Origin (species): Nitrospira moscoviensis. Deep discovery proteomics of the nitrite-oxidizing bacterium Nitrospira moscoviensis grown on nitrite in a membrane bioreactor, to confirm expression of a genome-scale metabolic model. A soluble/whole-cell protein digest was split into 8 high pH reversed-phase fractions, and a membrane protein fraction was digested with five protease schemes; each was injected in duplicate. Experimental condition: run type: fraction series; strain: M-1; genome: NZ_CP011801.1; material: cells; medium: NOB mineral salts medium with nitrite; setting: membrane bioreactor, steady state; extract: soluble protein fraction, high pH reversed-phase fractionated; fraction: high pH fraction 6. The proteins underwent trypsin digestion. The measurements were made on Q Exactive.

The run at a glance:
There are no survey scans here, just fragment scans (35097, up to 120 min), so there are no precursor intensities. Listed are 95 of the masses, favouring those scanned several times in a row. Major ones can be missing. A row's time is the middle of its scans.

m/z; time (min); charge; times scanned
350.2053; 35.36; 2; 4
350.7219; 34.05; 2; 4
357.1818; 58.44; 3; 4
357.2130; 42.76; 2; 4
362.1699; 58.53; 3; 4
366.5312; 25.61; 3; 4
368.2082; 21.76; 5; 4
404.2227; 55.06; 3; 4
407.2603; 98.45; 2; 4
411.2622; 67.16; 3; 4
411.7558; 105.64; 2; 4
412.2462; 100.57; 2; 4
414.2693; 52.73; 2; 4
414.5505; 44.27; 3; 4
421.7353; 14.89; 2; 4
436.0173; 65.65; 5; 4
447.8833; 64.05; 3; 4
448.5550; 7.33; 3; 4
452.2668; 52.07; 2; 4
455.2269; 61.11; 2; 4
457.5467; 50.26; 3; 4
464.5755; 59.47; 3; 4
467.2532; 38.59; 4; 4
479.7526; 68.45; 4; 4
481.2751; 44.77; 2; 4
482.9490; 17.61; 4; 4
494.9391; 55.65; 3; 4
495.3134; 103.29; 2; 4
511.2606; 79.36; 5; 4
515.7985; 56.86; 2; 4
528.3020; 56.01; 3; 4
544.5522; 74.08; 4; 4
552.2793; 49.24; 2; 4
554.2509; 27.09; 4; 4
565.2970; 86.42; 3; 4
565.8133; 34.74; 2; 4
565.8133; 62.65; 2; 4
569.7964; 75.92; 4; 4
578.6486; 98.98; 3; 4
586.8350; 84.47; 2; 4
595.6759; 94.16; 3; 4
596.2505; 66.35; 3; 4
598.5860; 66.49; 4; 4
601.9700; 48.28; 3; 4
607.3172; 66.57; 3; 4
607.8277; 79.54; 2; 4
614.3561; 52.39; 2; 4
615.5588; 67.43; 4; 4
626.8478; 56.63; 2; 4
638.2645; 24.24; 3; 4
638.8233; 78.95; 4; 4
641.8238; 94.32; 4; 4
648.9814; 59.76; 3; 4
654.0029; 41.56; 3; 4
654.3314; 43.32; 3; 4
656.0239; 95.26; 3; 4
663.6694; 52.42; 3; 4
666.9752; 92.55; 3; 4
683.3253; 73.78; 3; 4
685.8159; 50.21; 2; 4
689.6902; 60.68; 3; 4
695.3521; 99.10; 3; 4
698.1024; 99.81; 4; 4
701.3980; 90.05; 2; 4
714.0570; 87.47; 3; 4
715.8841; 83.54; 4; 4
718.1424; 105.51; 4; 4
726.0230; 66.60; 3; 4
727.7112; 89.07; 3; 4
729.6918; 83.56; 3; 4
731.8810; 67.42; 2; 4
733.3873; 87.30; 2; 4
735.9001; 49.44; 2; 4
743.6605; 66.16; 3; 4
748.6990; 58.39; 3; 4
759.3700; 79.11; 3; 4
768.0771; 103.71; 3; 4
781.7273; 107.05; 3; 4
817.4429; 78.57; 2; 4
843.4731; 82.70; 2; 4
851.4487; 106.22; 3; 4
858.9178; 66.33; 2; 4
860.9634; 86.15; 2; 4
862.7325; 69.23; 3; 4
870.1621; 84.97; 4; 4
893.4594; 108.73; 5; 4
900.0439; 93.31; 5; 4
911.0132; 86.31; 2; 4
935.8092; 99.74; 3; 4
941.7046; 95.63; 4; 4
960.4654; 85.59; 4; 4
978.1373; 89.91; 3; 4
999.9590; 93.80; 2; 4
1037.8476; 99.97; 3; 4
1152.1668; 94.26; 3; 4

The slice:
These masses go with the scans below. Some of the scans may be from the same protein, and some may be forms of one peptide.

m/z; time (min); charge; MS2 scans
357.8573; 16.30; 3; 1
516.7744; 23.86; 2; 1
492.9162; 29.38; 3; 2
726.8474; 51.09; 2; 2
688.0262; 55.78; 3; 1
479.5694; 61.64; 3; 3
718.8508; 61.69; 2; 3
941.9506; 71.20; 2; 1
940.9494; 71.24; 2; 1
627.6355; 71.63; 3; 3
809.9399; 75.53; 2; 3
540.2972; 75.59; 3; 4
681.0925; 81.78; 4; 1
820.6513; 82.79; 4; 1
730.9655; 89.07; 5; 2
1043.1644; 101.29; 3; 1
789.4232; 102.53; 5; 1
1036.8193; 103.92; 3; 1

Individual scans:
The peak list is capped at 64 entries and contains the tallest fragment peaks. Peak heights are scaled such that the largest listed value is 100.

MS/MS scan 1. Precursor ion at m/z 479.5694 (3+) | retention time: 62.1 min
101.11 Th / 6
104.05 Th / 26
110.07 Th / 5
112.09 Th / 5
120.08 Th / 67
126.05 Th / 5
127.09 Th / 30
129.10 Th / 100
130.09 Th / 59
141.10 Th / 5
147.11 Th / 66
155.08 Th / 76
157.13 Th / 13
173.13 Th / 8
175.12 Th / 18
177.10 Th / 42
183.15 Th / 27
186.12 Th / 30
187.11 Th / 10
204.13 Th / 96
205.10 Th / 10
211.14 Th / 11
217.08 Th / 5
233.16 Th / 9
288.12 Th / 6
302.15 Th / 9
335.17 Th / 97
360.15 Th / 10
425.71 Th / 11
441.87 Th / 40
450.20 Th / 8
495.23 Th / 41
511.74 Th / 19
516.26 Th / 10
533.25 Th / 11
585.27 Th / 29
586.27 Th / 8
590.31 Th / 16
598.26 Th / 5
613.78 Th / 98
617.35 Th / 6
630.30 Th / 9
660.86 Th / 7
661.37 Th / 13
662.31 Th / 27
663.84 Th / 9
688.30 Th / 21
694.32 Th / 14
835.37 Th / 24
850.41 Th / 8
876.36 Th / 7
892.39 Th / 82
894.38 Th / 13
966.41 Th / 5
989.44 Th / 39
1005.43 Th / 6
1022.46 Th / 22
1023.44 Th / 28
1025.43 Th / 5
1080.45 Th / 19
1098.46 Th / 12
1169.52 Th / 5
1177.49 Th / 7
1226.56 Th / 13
Peptide matches:
- LPGFGDRPFDMGK	very strong, 99%
Protein: Putative Ferredoxin-NADP(+) reductase (NITMOv2_2087, A0A0K2GCC5)
Peak labels: K immonium = 101.11; M immonium = 104.05; R-NH3 immonium = 112.09; F immonium = 120.08; int(PG-CO) = 127.09; y1-H2O = 129.10; y1-NH3 = 130.09; y1 = 147.11; int(PG) = 155.08; int(GF-CO) = 177.10; a2 = 183.15; y2-H2O = 186.12; y2-NH3 = 187.11; y2 = 204.13; int(GF) = 205.10; b2 = 211.14; int(PGF) = 302.15; y3 = 335.17; int(PFD) = 360.15; y7²⁺ = 425.71; y12³⁺ = 441.87; y4 = 450.20; y9²⁺ = 511.74; int(DRPF) = 516.26; y10²⁺ = 585.27; y11²⁺ = 613.78; int(PGFGDR) = 630.30; y12²⁺ = 662.31; y6 = 694.32; y7 = 850.41; y9 = 1022.46; y11 = 1226.56

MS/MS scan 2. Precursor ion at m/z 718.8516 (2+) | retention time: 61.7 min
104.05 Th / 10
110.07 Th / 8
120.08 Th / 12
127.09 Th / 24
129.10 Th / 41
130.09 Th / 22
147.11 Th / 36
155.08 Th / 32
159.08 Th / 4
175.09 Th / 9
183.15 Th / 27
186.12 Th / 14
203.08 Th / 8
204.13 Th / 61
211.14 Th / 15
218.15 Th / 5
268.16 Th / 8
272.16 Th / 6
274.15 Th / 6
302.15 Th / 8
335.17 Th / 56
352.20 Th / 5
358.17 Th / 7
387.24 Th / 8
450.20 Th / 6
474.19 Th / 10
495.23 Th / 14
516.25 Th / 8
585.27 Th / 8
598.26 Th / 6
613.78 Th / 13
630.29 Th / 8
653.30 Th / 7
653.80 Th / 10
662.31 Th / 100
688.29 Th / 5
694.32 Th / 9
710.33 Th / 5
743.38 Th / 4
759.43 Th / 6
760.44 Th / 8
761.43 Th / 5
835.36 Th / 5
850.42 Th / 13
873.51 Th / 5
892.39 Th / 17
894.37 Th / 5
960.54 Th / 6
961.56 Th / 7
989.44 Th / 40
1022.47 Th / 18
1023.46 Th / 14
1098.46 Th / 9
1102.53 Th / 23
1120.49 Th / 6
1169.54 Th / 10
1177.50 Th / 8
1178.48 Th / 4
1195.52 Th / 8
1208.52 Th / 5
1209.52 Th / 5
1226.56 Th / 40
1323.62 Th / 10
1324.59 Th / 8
Same neutral mass as scan 1, at another charge and at about the same time. Shared peaks include that scan's y4, y6, y7, y9, y10²⁺, y11, y11²⁺ and y12²⁺.
Peptide matches:
- LPGFGDRPFDMGK	very strong, 99%
Protein: Putative Ferredoxin-NADP(+) reductase (NITMOv2_2087, A0A0K2GCC5)
Peak labels: M immonium = 104.05; F immonium = 120.08; int(PG-CO) = 127.09; y1-H2O = 129.10; y1-NH3 = 130.09; y1 = 147.11; int(PG) = 155.08; a2 = 183.15; y2-H2O = 186.12; y2 = 204.13; b2 = 211.14; b3 = 268.16; int(PGF) = 302.15; y3 = 335.17; y4 = 450.20; int(PGFGD) = 474.19; int(DRPF) = 516.25; y10²⁺ = 585.27; y11²⁺ = 613.78; int(PGFGDR) = 630.29; y12-H2O²⁺ = 653.30; y12-NH3²⁺ = 653.80; y12²⁺ = 662.31; y6 = 694.32; prec-NH3²⁺ = 710.33; b7 = 743.38; y7 = 850.42; y9 = 1022.47; b10 = 1102.53; y10 = 1169.54; y11-NH3 = 1209.52; y11 = 1226.56; y12 = 1323.62

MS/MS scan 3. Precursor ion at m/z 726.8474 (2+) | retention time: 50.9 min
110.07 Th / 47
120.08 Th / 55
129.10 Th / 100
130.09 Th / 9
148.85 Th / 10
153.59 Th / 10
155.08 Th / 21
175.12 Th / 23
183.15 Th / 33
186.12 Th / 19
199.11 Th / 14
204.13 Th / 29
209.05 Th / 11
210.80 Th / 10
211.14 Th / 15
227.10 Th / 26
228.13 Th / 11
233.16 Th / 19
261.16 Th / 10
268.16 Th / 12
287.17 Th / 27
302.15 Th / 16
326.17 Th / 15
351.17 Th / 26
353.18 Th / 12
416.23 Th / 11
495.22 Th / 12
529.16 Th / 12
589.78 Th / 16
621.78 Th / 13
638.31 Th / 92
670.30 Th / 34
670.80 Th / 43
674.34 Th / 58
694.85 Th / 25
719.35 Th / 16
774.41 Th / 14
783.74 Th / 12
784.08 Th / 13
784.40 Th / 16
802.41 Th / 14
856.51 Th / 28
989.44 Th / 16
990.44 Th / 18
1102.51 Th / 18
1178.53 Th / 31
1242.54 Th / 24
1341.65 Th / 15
Relative to scan 2, the neutral mass is about 15.99 Da heavier. Recurring here: scan 2's b2, b3, b10 and y2. Moved by the same mass, divided by the ion's charge: that scan's y3 to 351.17, y11 to 1242.54, y11²⁺ to 621.78, y12²⁺ to 670.30.
Peptide matches:
- LPGFGDRPFDM[+15.9949]GK	strong, 90%
Protein: Putative Ferredoxin-NADP(+) reductase (NITMOv2_2087, A0A0K2GCC5)
Peak labels: F immonium = 120.08; y1-H2O = 129.10; y1-NH3 = 130.09; a2 = 183.15; y2-H2O = 186.12; y2 = 204.13; b2 = 211.14; b3 = 268.16; y3-CH4SO = 287.17; int(PGF) = 302.15; y3 = 351.17; y11-CH4SO²⁺ = 589.78; y11²⁺ = 621.78; y12-CH4SO²⁺ = 638.31; y12²⁺ = 670.30; y12²⁺ M+1 = 670.80; prec-CH4SO²⁺ = 694.85; b10 = 1102.51; y11 = 1242.54

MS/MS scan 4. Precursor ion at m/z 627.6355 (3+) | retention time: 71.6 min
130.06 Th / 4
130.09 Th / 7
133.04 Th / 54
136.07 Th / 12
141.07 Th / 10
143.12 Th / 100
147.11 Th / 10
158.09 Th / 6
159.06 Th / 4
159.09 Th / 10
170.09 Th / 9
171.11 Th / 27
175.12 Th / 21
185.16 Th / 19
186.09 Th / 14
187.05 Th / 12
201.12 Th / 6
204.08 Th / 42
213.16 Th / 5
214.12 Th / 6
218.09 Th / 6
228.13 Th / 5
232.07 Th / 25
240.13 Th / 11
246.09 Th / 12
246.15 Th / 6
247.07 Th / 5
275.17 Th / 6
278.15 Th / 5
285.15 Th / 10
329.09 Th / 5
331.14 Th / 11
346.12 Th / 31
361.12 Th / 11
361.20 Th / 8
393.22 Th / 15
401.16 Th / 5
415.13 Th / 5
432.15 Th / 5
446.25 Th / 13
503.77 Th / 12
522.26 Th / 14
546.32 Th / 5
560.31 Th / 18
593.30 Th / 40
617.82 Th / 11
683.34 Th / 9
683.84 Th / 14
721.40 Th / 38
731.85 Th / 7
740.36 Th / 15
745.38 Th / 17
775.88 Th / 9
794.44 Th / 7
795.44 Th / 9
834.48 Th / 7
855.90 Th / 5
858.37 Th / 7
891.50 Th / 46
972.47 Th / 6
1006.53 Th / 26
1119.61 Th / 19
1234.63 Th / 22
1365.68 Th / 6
Peptide matches:
- AVC[+57.0215]ANMDLDGIKAEFAR	very strong, 99%
Protein: Putative Ferredoxin-NADP(+) reductase (NITMOv2_2087, A0A0K2GCC5)
Peak labels: C(cam) immonium = 133.04; a2 = 143.12; y1-NH3 = 158.09; b2 = 171.11; y1 = 175.12; int(AN) = 186.09; int(C[+57.0215]A-CO) = 204.08; int(NM-CO) = 218.09; int(C[+57.0215]A) = 232.07; int(NM) = 246.09; y2 = 246.15; int(MD) = 247.07; b3 = 331.14; int(C[+57.0215]AN) = 346.12; int(NMD) = 361.12; y6²⁺ = 361.20; y3 = 393.22; int(ANMD) = 432.15; y8²⁺ = 446.25; y9²⁺ = 503.77; y4 = 522.26; y10²⁺ = 560.31; y5 = 593.30; y11²⁺ = 617.82; y12²⁺ = 683.34; y12²⁺ M+1 = 683.84; y6 = 721.40; y13-NH3²⁺ = 731.85; y13²⁺ = 740.36; y14²⁺ = 775.88; y7 = 834.48; y15²⁺ = 855.90; y8 = 891.50; y9 = 1006.53; y10 = 1119.61; y11 = 1234.63; y12 = 1365.68

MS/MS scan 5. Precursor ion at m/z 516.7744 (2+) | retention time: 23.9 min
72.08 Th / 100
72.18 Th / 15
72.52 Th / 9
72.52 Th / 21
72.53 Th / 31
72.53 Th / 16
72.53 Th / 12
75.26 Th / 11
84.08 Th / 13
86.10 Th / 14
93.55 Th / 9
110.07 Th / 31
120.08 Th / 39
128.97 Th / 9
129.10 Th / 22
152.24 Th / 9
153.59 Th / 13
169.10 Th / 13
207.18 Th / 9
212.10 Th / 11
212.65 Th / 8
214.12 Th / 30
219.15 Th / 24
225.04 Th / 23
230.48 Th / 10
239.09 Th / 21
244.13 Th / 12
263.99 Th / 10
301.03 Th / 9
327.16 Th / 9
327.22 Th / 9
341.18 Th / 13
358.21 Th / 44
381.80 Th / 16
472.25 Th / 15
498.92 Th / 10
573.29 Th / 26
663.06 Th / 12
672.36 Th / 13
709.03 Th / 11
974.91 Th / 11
Peptide matches:
- GGVFVTNPNK	very strong, 99%
Protein: Putative Ferredoxin-NADP(+) reductase (NITMOv2_2087, A0A0K2GCC5)
Peak labels: V immonium = 72.08; K-NH3 immonium = 84.08; F immonium = 120.08; y1-H2O = 129.10; b3 = 214.12; y2-NH3 = 244.13; y3-NH3 = 341.18; y3 = 358.21; y4 = 472.25; y5 = 573.29; y6 = 672.36

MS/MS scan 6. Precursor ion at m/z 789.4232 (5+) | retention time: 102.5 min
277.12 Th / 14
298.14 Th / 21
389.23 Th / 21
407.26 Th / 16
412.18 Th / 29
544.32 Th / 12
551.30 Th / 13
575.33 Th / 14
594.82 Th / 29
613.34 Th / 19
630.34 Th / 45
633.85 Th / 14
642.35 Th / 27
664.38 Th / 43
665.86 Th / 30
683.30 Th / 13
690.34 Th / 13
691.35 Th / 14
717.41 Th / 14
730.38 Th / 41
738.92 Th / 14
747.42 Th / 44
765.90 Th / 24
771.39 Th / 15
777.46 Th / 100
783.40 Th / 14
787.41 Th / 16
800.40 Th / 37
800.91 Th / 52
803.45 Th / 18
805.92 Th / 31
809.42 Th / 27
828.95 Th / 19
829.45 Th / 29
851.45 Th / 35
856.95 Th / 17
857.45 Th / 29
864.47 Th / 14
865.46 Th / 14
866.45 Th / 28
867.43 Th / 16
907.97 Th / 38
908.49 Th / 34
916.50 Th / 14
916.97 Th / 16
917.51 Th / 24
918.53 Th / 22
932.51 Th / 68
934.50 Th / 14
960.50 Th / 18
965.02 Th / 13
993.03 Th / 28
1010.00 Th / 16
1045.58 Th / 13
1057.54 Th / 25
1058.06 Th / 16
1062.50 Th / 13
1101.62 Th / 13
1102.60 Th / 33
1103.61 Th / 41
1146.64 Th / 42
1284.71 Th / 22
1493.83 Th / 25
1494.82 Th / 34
Peptide matches:
- KGHDLLLPAENAAEASLVEGLSAYPIHTLPEAVEFLK	very strong, 99%
Protein: AAA+ ATPase domain-containing protein (NITMOv2_2237, A0A0K2GCH9)
Peak labels: int(EF) = 277.12; int(PAE) = 298.14; b7²⁺ = 389.23; y3 = 407.26; int(PAEN) = 412.18; b5 = 551.30; b11²⁺ = 594.82; b12²⁺ = 630.34; y11²⁺ = 642.35; b6 = 664.38; b13²⁺ = 665.86; b14²⁺ = 730.38; y13-NH3²⁺ = 738.92; y13²⁺ = 747.42; b15²⁺ = 765.90; b7 = 777.46; b16-H2O²⁺ = 800.40; b16-NH3²⁺ = 800.91; b16²⁺ = 809.42; y14²⁺ = 828.95; y14²⁺ M+1 = 829.45; b17-H2O²⁺ = 856.95; b17-NH3²⁺ = 857.45; y15²⁺ = 864.47; y16²⁺ = 907.97; y8 = 932.51; y18²⁺ = 993.03; y9 = 1045.58; y19²⁺ = 1057.54; y10 = 1146.64; y13 = 1493.83

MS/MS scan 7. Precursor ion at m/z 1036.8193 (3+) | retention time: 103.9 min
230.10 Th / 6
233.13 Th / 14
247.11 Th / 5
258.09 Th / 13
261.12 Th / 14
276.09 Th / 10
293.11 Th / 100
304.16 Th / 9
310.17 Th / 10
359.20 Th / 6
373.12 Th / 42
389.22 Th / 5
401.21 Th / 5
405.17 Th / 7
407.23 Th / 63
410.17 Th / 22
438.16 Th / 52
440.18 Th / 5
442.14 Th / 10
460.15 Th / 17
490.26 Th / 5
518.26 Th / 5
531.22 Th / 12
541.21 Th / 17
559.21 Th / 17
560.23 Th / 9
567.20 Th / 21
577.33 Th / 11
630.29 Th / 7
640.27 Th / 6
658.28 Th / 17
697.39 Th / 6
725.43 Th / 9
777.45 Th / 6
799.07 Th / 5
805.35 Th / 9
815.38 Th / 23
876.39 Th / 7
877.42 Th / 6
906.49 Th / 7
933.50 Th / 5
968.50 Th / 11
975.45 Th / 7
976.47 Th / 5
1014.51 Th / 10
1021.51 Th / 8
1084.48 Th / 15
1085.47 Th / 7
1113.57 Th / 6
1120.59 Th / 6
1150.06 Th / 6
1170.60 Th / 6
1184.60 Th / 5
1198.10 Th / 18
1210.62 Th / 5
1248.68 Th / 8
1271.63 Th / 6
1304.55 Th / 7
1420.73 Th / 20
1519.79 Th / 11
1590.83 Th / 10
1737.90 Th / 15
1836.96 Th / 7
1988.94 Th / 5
Peptide matches:
- [-17.0265]-QYYEFPC[+57.0215]DSVVFAVGDKVDETVGLPYK	very strong, 99%
Protein: Putative Ferredoxin-NADP(+) reductase (NITMOv2_2087, A0A0K2GCC5)
Peak labels: a2 = 247.11; y2 = 310.17; int(PC[+57.0215]D) = 373.12; y3-H2O = 389.22; y3 = 407.23; a3 = 410.17; b3 = 438.16; int(YEF) = 440.18; int(PC[+57.0215]DS) = 460.15; int(PC[+57.0215]DSV) = 559.21; b4 = 567.20; y5 = 577.33; int(PC[+57.0215]DSVV) = 658.28; y7 = 777.45; y8 = 906.49; y9 = 1021.51; y10 = 1120.59; y22²⁺ = 1198.10; y11 = 1248.68; y23²⁺ = 1271.63; y13 = 1420.73; y14 = 1519.79; y15 = 1590.83; y16 = 1737.90; y17 = 1836.96

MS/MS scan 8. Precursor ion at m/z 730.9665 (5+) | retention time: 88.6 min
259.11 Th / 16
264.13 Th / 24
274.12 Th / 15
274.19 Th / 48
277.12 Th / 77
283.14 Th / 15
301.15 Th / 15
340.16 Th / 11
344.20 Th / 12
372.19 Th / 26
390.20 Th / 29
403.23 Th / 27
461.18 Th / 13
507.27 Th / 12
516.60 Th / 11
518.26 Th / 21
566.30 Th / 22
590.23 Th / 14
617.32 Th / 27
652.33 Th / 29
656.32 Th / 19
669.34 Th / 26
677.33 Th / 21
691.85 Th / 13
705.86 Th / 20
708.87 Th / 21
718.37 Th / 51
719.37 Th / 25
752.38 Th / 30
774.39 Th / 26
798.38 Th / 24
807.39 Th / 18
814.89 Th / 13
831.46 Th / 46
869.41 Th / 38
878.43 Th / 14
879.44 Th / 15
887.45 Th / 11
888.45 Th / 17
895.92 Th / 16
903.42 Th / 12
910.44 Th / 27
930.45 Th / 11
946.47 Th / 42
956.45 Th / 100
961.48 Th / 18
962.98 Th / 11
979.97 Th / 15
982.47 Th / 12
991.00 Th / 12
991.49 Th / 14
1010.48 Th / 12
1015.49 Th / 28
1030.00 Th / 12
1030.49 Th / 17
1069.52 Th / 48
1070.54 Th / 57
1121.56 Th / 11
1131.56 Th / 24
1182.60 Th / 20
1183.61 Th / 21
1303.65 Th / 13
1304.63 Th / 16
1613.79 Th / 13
Peptide matches:
- QYWELLERPNVHYFGNVSIGN[+0.9840]GKDLTVDEVR picked at isotope +2	strong, 90%
Protein: Putative Ferredoxin-NADP(+) reductase (NITMOv2_2087, A0A0K2GCC5)
Peak labels: a2 = 264.13; b2-H2O = 274.12; y2 = 274.19; int(NVS) = 301.15; y3 = 403.23; b3-NH3 = 461.18; y4 = 518.26; y10²⁺ = 566.30; b4-NH3 = 590.23; y5 = 617.32; y12²⁺ = 652.33; b10-H2O²⁺ = 656.32; b11-H2O²⁺ = 705.86; y13²⁺ = 708.87; y6 = 718.37; y14²⁺ = 752.38; b12-H2O²⁺ = 774.39; y7 = 831.46; y17²⁺ = 887.45; y8 = 946.47; b16-NH3²⁺ = 1015.49; y12 = 1303.65

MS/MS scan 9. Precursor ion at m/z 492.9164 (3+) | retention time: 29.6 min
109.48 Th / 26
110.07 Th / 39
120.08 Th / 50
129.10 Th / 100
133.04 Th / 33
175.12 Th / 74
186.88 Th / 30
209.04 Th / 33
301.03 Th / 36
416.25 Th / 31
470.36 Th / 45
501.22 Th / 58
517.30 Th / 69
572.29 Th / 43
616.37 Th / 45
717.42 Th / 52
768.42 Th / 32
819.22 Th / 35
Peptide matches:
- SRPC[+57.0215]VC[+57.0215]TVTQIR	strong, 90%
Protein: AAA+ ATPase domain-containing protein (NITMOv2_2237, A0A0K2GCH9)
Peak labels: C(cam) immonium = 133.04; y1 = 175.12; y3 = 416.25; b4 = 501.22; y4 = 517.30; y5 = 616.37; y6 = 717.42

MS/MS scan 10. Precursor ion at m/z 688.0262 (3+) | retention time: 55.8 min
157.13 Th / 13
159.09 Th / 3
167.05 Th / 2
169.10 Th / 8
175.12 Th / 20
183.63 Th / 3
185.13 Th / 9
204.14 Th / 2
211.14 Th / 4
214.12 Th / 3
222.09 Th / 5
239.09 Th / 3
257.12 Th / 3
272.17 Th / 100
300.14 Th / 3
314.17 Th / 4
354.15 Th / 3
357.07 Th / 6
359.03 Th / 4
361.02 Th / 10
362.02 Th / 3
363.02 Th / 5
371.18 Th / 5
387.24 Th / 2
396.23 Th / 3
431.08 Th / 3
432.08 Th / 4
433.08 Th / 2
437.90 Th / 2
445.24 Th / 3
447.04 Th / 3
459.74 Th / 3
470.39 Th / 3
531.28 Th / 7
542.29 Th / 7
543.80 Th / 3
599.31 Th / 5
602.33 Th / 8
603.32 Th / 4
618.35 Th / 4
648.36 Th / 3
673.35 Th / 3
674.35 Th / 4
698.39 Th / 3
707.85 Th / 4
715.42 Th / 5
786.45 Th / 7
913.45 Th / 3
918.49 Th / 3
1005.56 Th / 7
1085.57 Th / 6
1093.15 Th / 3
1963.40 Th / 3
Peptide matches:
- AIEVAAAGGHNILM[+15.9949]VGPPGSGK	strong, 90%
Protein: AAA+ ATPase domain-containing protein (NITMOv2_2237, A0A0K2GCH9)
Peak labels: a2 = 157.13; b2 = 185.13; y2 = 204.14; y5-H2O²⁺ = 214.12; b3 = 314.17; y5 = 445.24; y6 = 542.29; b12-H2O²⁺ = 543.80; y7 = 599.31; b14-NH3²⁺ = 674.35; y8 = 698.39

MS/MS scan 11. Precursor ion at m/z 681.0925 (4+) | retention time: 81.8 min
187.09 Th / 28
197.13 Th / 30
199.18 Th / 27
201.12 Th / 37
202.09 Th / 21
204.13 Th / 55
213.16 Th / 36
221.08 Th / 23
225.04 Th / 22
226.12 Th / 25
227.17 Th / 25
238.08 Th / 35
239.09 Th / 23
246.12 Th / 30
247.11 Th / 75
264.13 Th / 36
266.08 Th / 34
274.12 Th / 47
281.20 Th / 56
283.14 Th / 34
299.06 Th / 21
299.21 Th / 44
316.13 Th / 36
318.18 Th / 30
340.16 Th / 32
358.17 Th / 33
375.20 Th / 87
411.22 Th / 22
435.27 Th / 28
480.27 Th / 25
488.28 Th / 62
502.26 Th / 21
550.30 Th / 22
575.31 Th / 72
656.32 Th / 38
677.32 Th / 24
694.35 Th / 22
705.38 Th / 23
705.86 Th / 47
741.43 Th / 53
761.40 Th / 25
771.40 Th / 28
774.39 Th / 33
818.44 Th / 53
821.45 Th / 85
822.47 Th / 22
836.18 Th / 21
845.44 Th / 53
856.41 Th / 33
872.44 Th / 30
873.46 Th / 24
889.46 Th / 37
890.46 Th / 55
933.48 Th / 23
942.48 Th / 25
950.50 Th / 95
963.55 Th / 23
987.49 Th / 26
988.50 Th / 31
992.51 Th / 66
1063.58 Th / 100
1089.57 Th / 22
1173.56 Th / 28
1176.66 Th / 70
Peptide matches:
- QYWELLERPNVHYFGNVSIGNGK picked at isotope +1	strong, 90%
Protein: Putative Ferredoxin-NADP(+) reductase (NITMOv2_2087, A0A0K2GCC5)
Peak labels: y2 = 204.13; a2 = 264.13; b2-H2O = 274.12; y3 = 318.18; y4-NH3 = 358.17; y4 = 375.20; y5 = 488.28; y6 = 575.31; b10-H2O²⁺ = 656.32; b11-H2O²⁺ = 705.86; y8-NH3 = 771.40; b12-H2O²⁺ = 774.39; y9 = 845.44; b13-NH3²⁺ = 856.41; y10 = 992.51

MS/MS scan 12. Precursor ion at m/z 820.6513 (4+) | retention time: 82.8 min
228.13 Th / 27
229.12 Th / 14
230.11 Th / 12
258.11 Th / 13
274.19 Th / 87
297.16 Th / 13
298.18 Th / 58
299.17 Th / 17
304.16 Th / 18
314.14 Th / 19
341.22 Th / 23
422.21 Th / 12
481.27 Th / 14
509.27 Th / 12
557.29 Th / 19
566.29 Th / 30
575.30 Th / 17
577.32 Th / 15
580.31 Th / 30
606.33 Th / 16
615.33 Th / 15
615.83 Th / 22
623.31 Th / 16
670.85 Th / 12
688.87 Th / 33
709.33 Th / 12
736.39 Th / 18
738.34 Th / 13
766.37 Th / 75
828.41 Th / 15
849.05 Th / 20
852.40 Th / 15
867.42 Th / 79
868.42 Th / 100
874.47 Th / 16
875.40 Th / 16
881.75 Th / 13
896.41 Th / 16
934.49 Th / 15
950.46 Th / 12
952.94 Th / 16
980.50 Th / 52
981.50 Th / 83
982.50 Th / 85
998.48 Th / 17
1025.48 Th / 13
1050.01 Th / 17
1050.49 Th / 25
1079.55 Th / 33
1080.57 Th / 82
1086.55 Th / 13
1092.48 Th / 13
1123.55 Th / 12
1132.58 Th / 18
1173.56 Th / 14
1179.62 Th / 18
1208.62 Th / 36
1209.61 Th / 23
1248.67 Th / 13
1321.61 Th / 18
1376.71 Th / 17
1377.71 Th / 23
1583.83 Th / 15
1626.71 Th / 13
Peptide matches:
- GQQVLIPSPFNGHLLEAARPADDDDYADVR	weak, 60%
Protein: AAA+ ATPase domain-containing protein (NITMOv2_2237, A0A0K2GCH9), if the peptide is right
Peak labels: y2 = 274.19; b3 = 314.14; b5-NH3 = 509.27; y5 = 623.31; b14-NH3²⁺ = 736.39; y6 = 738.34; y16²⁺ = 896.41; y17²⁺ = 952.94; y19²⁺ = 1050.01; b15-H2O = 1583.83

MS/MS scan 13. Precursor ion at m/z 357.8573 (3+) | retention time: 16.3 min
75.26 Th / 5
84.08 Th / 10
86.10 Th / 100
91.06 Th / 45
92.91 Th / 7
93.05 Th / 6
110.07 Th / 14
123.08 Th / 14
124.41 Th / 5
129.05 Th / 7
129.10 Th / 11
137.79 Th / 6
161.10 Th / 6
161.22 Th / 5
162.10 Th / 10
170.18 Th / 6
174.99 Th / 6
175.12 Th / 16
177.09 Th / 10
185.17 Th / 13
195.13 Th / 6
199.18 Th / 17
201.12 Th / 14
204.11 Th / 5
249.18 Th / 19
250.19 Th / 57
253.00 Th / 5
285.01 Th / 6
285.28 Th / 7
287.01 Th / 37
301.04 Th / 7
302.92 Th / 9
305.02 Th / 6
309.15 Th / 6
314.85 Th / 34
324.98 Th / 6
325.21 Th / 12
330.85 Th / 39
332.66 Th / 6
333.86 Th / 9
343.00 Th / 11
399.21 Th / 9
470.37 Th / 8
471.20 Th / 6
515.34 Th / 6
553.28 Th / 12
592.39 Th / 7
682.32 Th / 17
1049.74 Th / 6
Peptide matches: unidentified

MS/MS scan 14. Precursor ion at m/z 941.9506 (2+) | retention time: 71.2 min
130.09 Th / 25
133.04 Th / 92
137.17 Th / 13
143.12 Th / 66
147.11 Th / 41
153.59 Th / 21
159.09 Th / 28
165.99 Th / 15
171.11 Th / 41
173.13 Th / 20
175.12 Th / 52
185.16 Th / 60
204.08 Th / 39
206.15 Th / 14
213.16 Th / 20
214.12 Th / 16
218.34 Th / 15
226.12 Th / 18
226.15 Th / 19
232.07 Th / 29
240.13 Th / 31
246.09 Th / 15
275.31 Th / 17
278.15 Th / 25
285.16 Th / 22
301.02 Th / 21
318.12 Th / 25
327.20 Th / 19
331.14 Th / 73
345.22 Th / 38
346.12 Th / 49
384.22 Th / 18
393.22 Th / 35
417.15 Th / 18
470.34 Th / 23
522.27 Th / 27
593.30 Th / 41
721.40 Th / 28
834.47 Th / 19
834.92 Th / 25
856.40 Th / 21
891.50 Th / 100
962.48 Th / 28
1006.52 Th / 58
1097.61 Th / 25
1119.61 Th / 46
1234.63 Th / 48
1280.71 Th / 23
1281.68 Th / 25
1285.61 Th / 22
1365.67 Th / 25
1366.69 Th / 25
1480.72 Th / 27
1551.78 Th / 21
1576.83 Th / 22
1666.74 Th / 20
Peptide matches:
- AVC[+57.0215]ANMDLDGIKAEFAR picked at isotope +2	strong, 90%
- AVC[+57.0215]AN[+0.9840]MDLDGIKAEFAR picked at isotope +1	very weak, 5%
Deamidation and a 13C precursor both add about 1 Da.
Protein: Putative Ferredoxin-NADP(+) reductase (NITMOv2_2087, A0A0K2GCC5)
Peak labels (first sequence): C(cam) immonium = 133.04; a2 = 143.12; b2 = 171.11; y1 = 175.12; b3 = 331.14; int(C[+57.0215]AN) = 346.12; y3 = 393.22; y4 = 522.27; y5 = 593.30; y6 = 721.40; y7 = 834.47; y8 = 891.50; y9 = 1006.52; y10 = 1119.61; y11 = 1234.63; y12 = 1365.67

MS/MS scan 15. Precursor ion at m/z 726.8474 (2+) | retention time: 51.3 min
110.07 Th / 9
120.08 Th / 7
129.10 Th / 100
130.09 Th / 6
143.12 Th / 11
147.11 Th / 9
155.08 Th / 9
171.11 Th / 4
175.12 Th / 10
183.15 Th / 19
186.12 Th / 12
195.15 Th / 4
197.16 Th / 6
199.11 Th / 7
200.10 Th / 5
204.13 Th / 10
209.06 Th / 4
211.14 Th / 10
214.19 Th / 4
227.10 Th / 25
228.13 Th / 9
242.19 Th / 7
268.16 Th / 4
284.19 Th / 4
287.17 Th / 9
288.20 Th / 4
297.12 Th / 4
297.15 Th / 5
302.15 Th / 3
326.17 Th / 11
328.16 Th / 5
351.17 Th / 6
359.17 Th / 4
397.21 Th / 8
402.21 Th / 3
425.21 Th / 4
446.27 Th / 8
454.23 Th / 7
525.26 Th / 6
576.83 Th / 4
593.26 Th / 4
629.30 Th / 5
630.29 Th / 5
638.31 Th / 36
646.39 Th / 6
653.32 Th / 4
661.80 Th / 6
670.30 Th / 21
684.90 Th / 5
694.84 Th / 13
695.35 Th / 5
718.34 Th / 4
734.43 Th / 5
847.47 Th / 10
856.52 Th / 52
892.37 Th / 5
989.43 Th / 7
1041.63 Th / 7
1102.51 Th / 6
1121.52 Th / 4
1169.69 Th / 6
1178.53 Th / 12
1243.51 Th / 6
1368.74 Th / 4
Same precursor as scan 3 and at about the same time. The peaks in common include that scan's b2, b3, y2, y3 and y12²⁺.
Peptide matches:
- LPGFGDRPFDM[+15.9949]GK	very strong, 99%
Protein: Putative Ferredoxin-NADP(+) reductase (NITMOv2_2087, A0A0K2GCC5)
Peak labels: F immonium = 120.08; y1-H2O = 129.10; y1-NH3 = 130.09; y1 = 147.11; a2 = 183.15; y2-H2O = 186.12; y2 = 204.13; b2 = 211.14; b3 = 268.16; y3-CH4SO = 287.17; y3 = 351.17; y12-CH4SO²⁺ = 638.31; y12-NH3²⁺ = 661.80; y12²⁺ = 670.30; prec-CH4SO²⁺ = 694.84

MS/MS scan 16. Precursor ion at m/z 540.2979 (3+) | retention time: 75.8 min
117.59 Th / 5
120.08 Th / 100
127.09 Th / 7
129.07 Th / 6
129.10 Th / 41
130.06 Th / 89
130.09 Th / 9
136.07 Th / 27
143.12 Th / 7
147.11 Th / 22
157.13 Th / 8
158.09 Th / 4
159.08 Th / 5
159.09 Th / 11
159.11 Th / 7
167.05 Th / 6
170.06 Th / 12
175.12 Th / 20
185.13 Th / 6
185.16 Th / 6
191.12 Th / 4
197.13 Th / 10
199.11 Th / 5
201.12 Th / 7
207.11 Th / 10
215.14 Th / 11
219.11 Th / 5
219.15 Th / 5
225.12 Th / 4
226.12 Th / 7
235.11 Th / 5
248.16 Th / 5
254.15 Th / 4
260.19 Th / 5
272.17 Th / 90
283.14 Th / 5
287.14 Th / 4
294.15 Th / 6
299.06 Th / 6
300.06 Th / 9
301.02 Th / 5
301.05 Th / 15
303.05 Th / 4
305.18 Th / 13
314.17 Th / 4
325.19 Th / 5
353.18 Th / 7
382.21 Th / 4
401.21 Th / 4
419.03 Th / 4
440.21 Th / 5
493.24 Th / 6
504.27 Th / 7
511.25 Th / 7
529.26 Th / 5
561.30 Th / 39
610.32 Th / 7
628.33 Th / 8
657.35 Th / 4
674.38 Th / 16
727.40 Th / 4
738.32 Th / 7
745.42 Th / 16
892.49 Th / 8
Peptide matches:
- ELGASAVVFAIGAQGTK	very strong, 99%
Protein: Putative Ferredoxin-NADP(+) reductase (NITMOv2_2087, A0A0K2GCC5)
Peak labels: F immonium = 120.08; y1-H2O = 129.10; y1-NH3 = 130.09; y1 = 147.11; a2 = 215.14; b2-H2O = 225.12; y2 = 248.16; int(QGT) = 287.14; y3 = 305.18; b4-H2O = 353.18; b5-H2O = 440.21; y5 = 504.27; b6-H2O = 511.25; b6 = 529.26; y6 = 561.30; b7-H2O = 610.32; b7 = 628.33; y7-NH3 = 657.35; y7 = 674.38; b8 = 727.40; y8 = 745.42; y9 = 892.49

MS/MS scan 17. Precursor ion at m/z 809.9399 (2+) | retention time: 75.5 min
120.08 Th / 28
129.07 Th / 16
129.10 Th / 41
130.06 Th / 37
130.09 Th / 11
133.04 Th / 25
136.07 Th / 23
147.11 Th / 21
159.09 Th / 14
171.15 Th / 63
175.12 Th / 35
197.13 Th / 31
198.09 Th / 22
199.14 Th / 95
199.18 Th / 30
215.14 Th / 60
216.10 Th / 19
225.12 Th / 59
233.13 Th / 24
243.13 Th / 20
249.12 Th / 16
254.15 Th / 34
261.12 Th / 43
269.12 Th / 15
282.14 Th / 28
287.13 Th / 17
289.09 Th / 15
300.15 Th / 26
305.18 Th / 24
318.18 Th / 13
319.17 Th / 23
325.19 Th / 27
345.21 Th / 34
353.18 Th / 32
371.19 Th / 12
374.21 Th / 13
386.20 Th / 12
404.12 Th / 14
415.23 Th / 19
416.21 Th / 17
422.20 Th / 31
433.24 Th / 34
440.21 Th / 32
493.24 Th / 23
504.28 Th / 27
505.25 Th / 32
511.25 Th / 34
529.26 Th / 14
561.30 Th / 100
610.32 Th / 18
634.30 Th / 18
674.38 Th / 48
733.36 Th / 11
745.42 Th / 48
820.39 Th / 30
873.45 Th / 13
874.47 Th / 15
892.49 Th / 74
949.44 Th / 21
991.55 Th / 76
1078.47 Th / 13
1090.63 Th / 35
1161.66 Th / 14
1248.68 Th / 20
Same neutral mass as scan 16, in a different charge state and at about the same time. Shared peaks include scan 16's b6, y1, y3, y5, y6, y7, y8 and y9.
Peptide matches:
- ELGASAVVFAIGAQGTK	very strong, 99%
Protein: Putative Ferredoxin-NADP(+) reductase (NITMOv2_2087, A0A0K2GCC5)
Peak labels: F immonium = 120.08; int(GA) = 129.07; y1-H2O = 129.10; y1-NH3 = 130.09; y1 = 147.11; int(VV-CO) = 171.15; int(GAS-H2O) = 198.09; int(VV) = 199.14; a2 = 215.14; int(GAS) = 216.10; b2-H2O = 225.12; b2 = 243.13; int(QGT-H2O) = 269.12; b3-H2O = 282.14; int(QGT) = 287.13; b3 = 300.15; y3 = 305.18; int(VFA) = 318.18; b4-H2O = 353.18; b4 = 371.19; y4-H2O = 415.23; y4-NH3 = 416.21; y4 = 433.24; b5-H2O = 440.21; y5 = 504.28; b6-H2O = 511.25; b6 = 529.26; y6 = 561.30; b7-H2O = 610.32; y7 = 674.38; y8 = 745.42; b9 = 874.47; y9 = 892.49; y10 = 991.55; y11 = 1090.63; y12 = 1161.66; y13 = 1248.68

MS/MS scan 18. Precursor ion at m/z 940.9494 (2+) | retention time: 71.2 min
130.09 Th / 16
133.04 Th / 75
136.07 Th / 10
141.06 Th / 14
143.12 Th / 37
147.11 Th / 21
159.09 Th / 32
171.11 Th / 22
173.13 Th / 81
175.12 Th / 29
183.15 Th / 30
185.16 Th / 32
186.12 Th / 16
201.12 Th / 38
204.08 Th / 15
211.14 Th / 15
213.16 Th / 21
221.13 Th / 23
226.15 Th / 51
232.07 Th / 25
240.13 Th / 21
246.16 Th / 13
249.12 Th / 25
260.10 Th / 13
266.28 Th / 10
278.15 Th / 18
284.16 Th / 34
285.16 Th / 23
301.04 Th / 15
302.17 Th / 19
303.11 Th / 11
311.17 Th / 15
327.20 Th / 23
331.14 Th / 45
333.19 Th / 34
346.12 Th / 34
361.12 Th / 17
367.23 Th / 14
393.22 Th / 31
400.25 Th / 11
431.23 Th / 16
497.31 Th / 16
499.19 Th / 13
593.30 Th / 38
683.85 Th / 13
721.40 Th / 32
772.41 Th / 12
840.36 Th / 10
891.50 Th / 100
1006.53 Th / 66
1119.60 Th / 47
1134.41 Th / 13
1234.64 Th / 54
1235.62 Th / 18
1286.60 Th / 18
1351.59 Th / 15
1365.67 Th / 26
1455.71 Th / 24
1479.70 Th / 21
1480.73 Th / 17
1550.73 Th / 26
The same neutral mass as scan 4, in a different charge state and at about the same time. Recurring here: scan 4's y3, y5, y6, y8, y9, y10, y11 and y12.
Peptide matches:
- AVC[+57.0215]ANMDLDGIKAEFAR	very strong, 99%
Protein: Putative Ferredoxin-NADP(+) reductase (NITMOv2_2087, A0A0K2GCC5)
Peak labels: C(cam) immonium = 133.04; a2 = 143.12; b2 = 171.11; y1 = 175.12; y2 = 246.16; b3 = 331.14; int(C[+57.0215]AN) = 346.12; int(NMD) = 361.12; y3 = 393.22; b5-NH3 = 499.19; y5 = 593.30; y6 = 721.40; y8 = 891.50; y9 = 1006.53; y10 = 1119.60; y11 = 1234.64; y12 = 1365.67; y13 = 1479.70; y14 = 1550.73

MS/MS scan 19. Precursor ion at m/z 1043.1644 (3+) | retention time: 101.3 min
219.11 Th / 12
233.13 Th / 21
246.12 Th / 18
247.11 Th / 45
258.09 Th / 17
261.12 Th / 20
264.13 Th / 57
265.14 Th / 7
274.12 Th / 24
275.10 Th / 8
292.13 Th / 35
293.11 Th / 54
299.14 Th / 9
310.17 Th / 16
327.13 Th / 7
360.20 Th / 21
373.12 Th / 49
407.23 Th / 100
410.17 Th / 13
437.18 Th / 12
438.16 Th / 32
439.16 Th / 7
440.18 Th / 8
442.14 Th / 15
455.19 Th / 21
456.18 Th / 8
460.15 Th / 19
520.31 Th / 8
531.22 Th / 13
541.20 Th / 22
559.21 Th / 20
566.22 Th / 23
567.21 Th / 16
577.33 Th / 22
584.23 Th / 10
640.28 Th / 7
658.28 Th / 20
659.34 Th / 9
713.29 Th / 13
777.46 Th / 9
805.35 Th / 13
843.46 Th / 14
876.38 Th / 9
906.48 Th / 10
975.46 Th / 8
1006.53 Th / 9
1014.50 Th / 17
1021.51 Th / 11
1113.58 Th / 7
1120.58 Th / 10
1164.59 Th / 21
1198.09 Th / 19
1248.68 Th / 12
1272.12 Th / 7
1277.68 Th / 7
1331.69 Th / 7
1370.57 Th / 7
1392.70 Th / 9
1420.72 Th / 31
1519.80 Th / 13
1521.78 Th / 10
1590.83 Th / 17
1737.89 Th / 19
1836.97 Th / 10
Peptide matches:
- QYYEFPC[+57.0215]DSVVFAVGDKVDETVGLPYK picked at isotope +2	very strong, 99%
Protein: Putative Ferredoxin-NADP(+) reductase (NITMOv2_2087, A0A0K2GCC5)
Peak labels: int(FA) = 219.11; int(PY-CO) = 233.13; int(PC[+57.0215]) = 258.09; int(PY) = 261.12; a2 = 264.13; b2-H2O = 274.12; b2 = 292.13; int(YE) = 293.11; int(YY-CO) = 299.14; y2 = 310.17; int(YY) = 327.13; int(PC[+57.0215]D) = 373.12; y3 = 407.23; b3-H2O = 437.18; b3-NH3 = 438.16; int(YEF) = 440.18; b3 = 455.19; int(PC[+57.0215]DS) = 460.15; y4 = 520.31; int(PC[+57.0215]DSV) = 559.21; b4-H2O = 566.22; b4-NH3 = 567.21; y5 = 577.33; b4 = 584.23; int(PC[+57.0215]DSVV) = 658.28; b5-H2O = 713.29; y8 = 906.48; y10 = 1120.58; y22²⁺ = 1198.09; y11 = 1248.68; b11-H2O = 1370.57; y13 = 1420.72; y14 = 1519.80; y15 = 1590.83; y16 = 1737.89; y17 = 1836.97

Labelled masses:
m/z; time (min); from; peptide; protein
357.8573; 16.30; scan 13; unassigned; -
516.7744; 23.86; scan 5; GGVFVTNPNK; Putative Ferredoxin-NADP(+) reductase (A0A0K2GCC5)
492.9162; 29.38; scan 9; SRPC[+57.0215]VC[+57.0215]TVTQIR; AAA+ ATPase domain-containing protein (A0A0K2GCH9)
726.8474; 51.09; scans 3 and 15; LPGFGDRPFDM[+15.9949]GK; Putative Ferredoxin-NADP(+) reductase (A0A0K2GCC5)
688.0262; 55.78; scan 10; AIEVAAAGGHNILM[+15.9949]VGPPGSGK; AAA+ ATPase domain-containing protein (A0A0K2GCH9)
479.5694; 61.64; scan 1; LPGFGDRPFDMGK; Putative Ferredoxin-NADP(+) reductase (A0A0K2GCC5)
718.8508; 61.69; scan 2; LPGFGDRPFDMGK; Putative Ferredoxin-NADP(+) reductase (A0A0K2GCC5)
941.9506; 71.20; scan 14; AVC[+57.0215]ANMDLDGIKAEFAR picked at isotope +2; Putative Ferredoxin-NADP(+) reductase (A0A0K2GCC5)
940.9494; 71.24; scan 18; AVC[+57.0215]ANMDLDGIKAEFAR; Putative Ferredoxin-NADP(+) reductase (A0A0K2GCC5)
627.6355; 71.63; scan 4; AVC[+57.0215]ANMDLDGIKAEFAR; Putative Ferredoxin-NADP(+) reductase (A0A0K2GCC5)
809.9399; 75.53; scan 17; ELGASAVVFAIGAQGTK; Putative Ferredoxin-NADP(+) reductase (A0A0K2GCC5)
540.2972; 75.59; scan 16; ELGASAVVFAIGAQGTK; Putative Ferredoxin-NADP(+) reductase (A0A0K2GCC5)
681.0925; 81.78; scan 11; QYWELLERPNVHYFGNVSIGNGK picked at isotope +1; Putative Ferredoxin-NADP(+) reductase (A0A0K2GCC5)
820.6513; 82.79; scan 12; GQQVLIPSPFNGHLLEAARPADDDDYADVR (uncertain); AAA+ ATPase domain-containing protein (A0A0K2GCH9), if the peptide is right
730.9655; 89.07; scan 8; QYWELLERPNVHYFGNVSIGN[+0.9840]GKDLTVDEVR picked at isotope +2; Putative Ferredoxin-NADP(+) reductase (A0A0K2GCC5)
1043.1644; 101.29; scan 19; QYYEFPC[+57.0215]DSVVFAVGDKVDETVGLPYK picked at isotope +2; Putative Ferredoxin-NADP(+) reductase (A0A0K2GCC5)
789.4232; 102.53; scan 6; KGHDLLLPAENAAEASLVEGLSAYPIHTLPEAVEFLK; AAA+ ATPase domain-containing protein (A0A0K2GCH9)
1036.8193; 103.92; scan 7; [-17.0265]-QYYEFPC[+57.0215]DSVVFAVGDKVDETVGLPYK; Putative Ferredoxin-NADP(+) reductase (A0A0K2GCC5)

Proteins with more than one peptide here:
- Scans 1, 2, 3, 4, 5, 7, 8, 11, 14, 15, 16, 17, 18 and 19: 7 peptides of Putative Ferredoxin-NADP(+) reductase (NITMOv2_2087, A0A0K2GCC5). These scans cover residues 63-110, 135-147, 194-210 and 288-324 of its 450 residues.
- Scans 6, 9 and 10: 3 peptides of AAA+ ATPase domain-containing protein (NITMOv2_2237, A0A0K2GCH9). These scans cover residues 130-166, 204-225 and 359-370 of its 509 residues. Scan 12 may belong here too.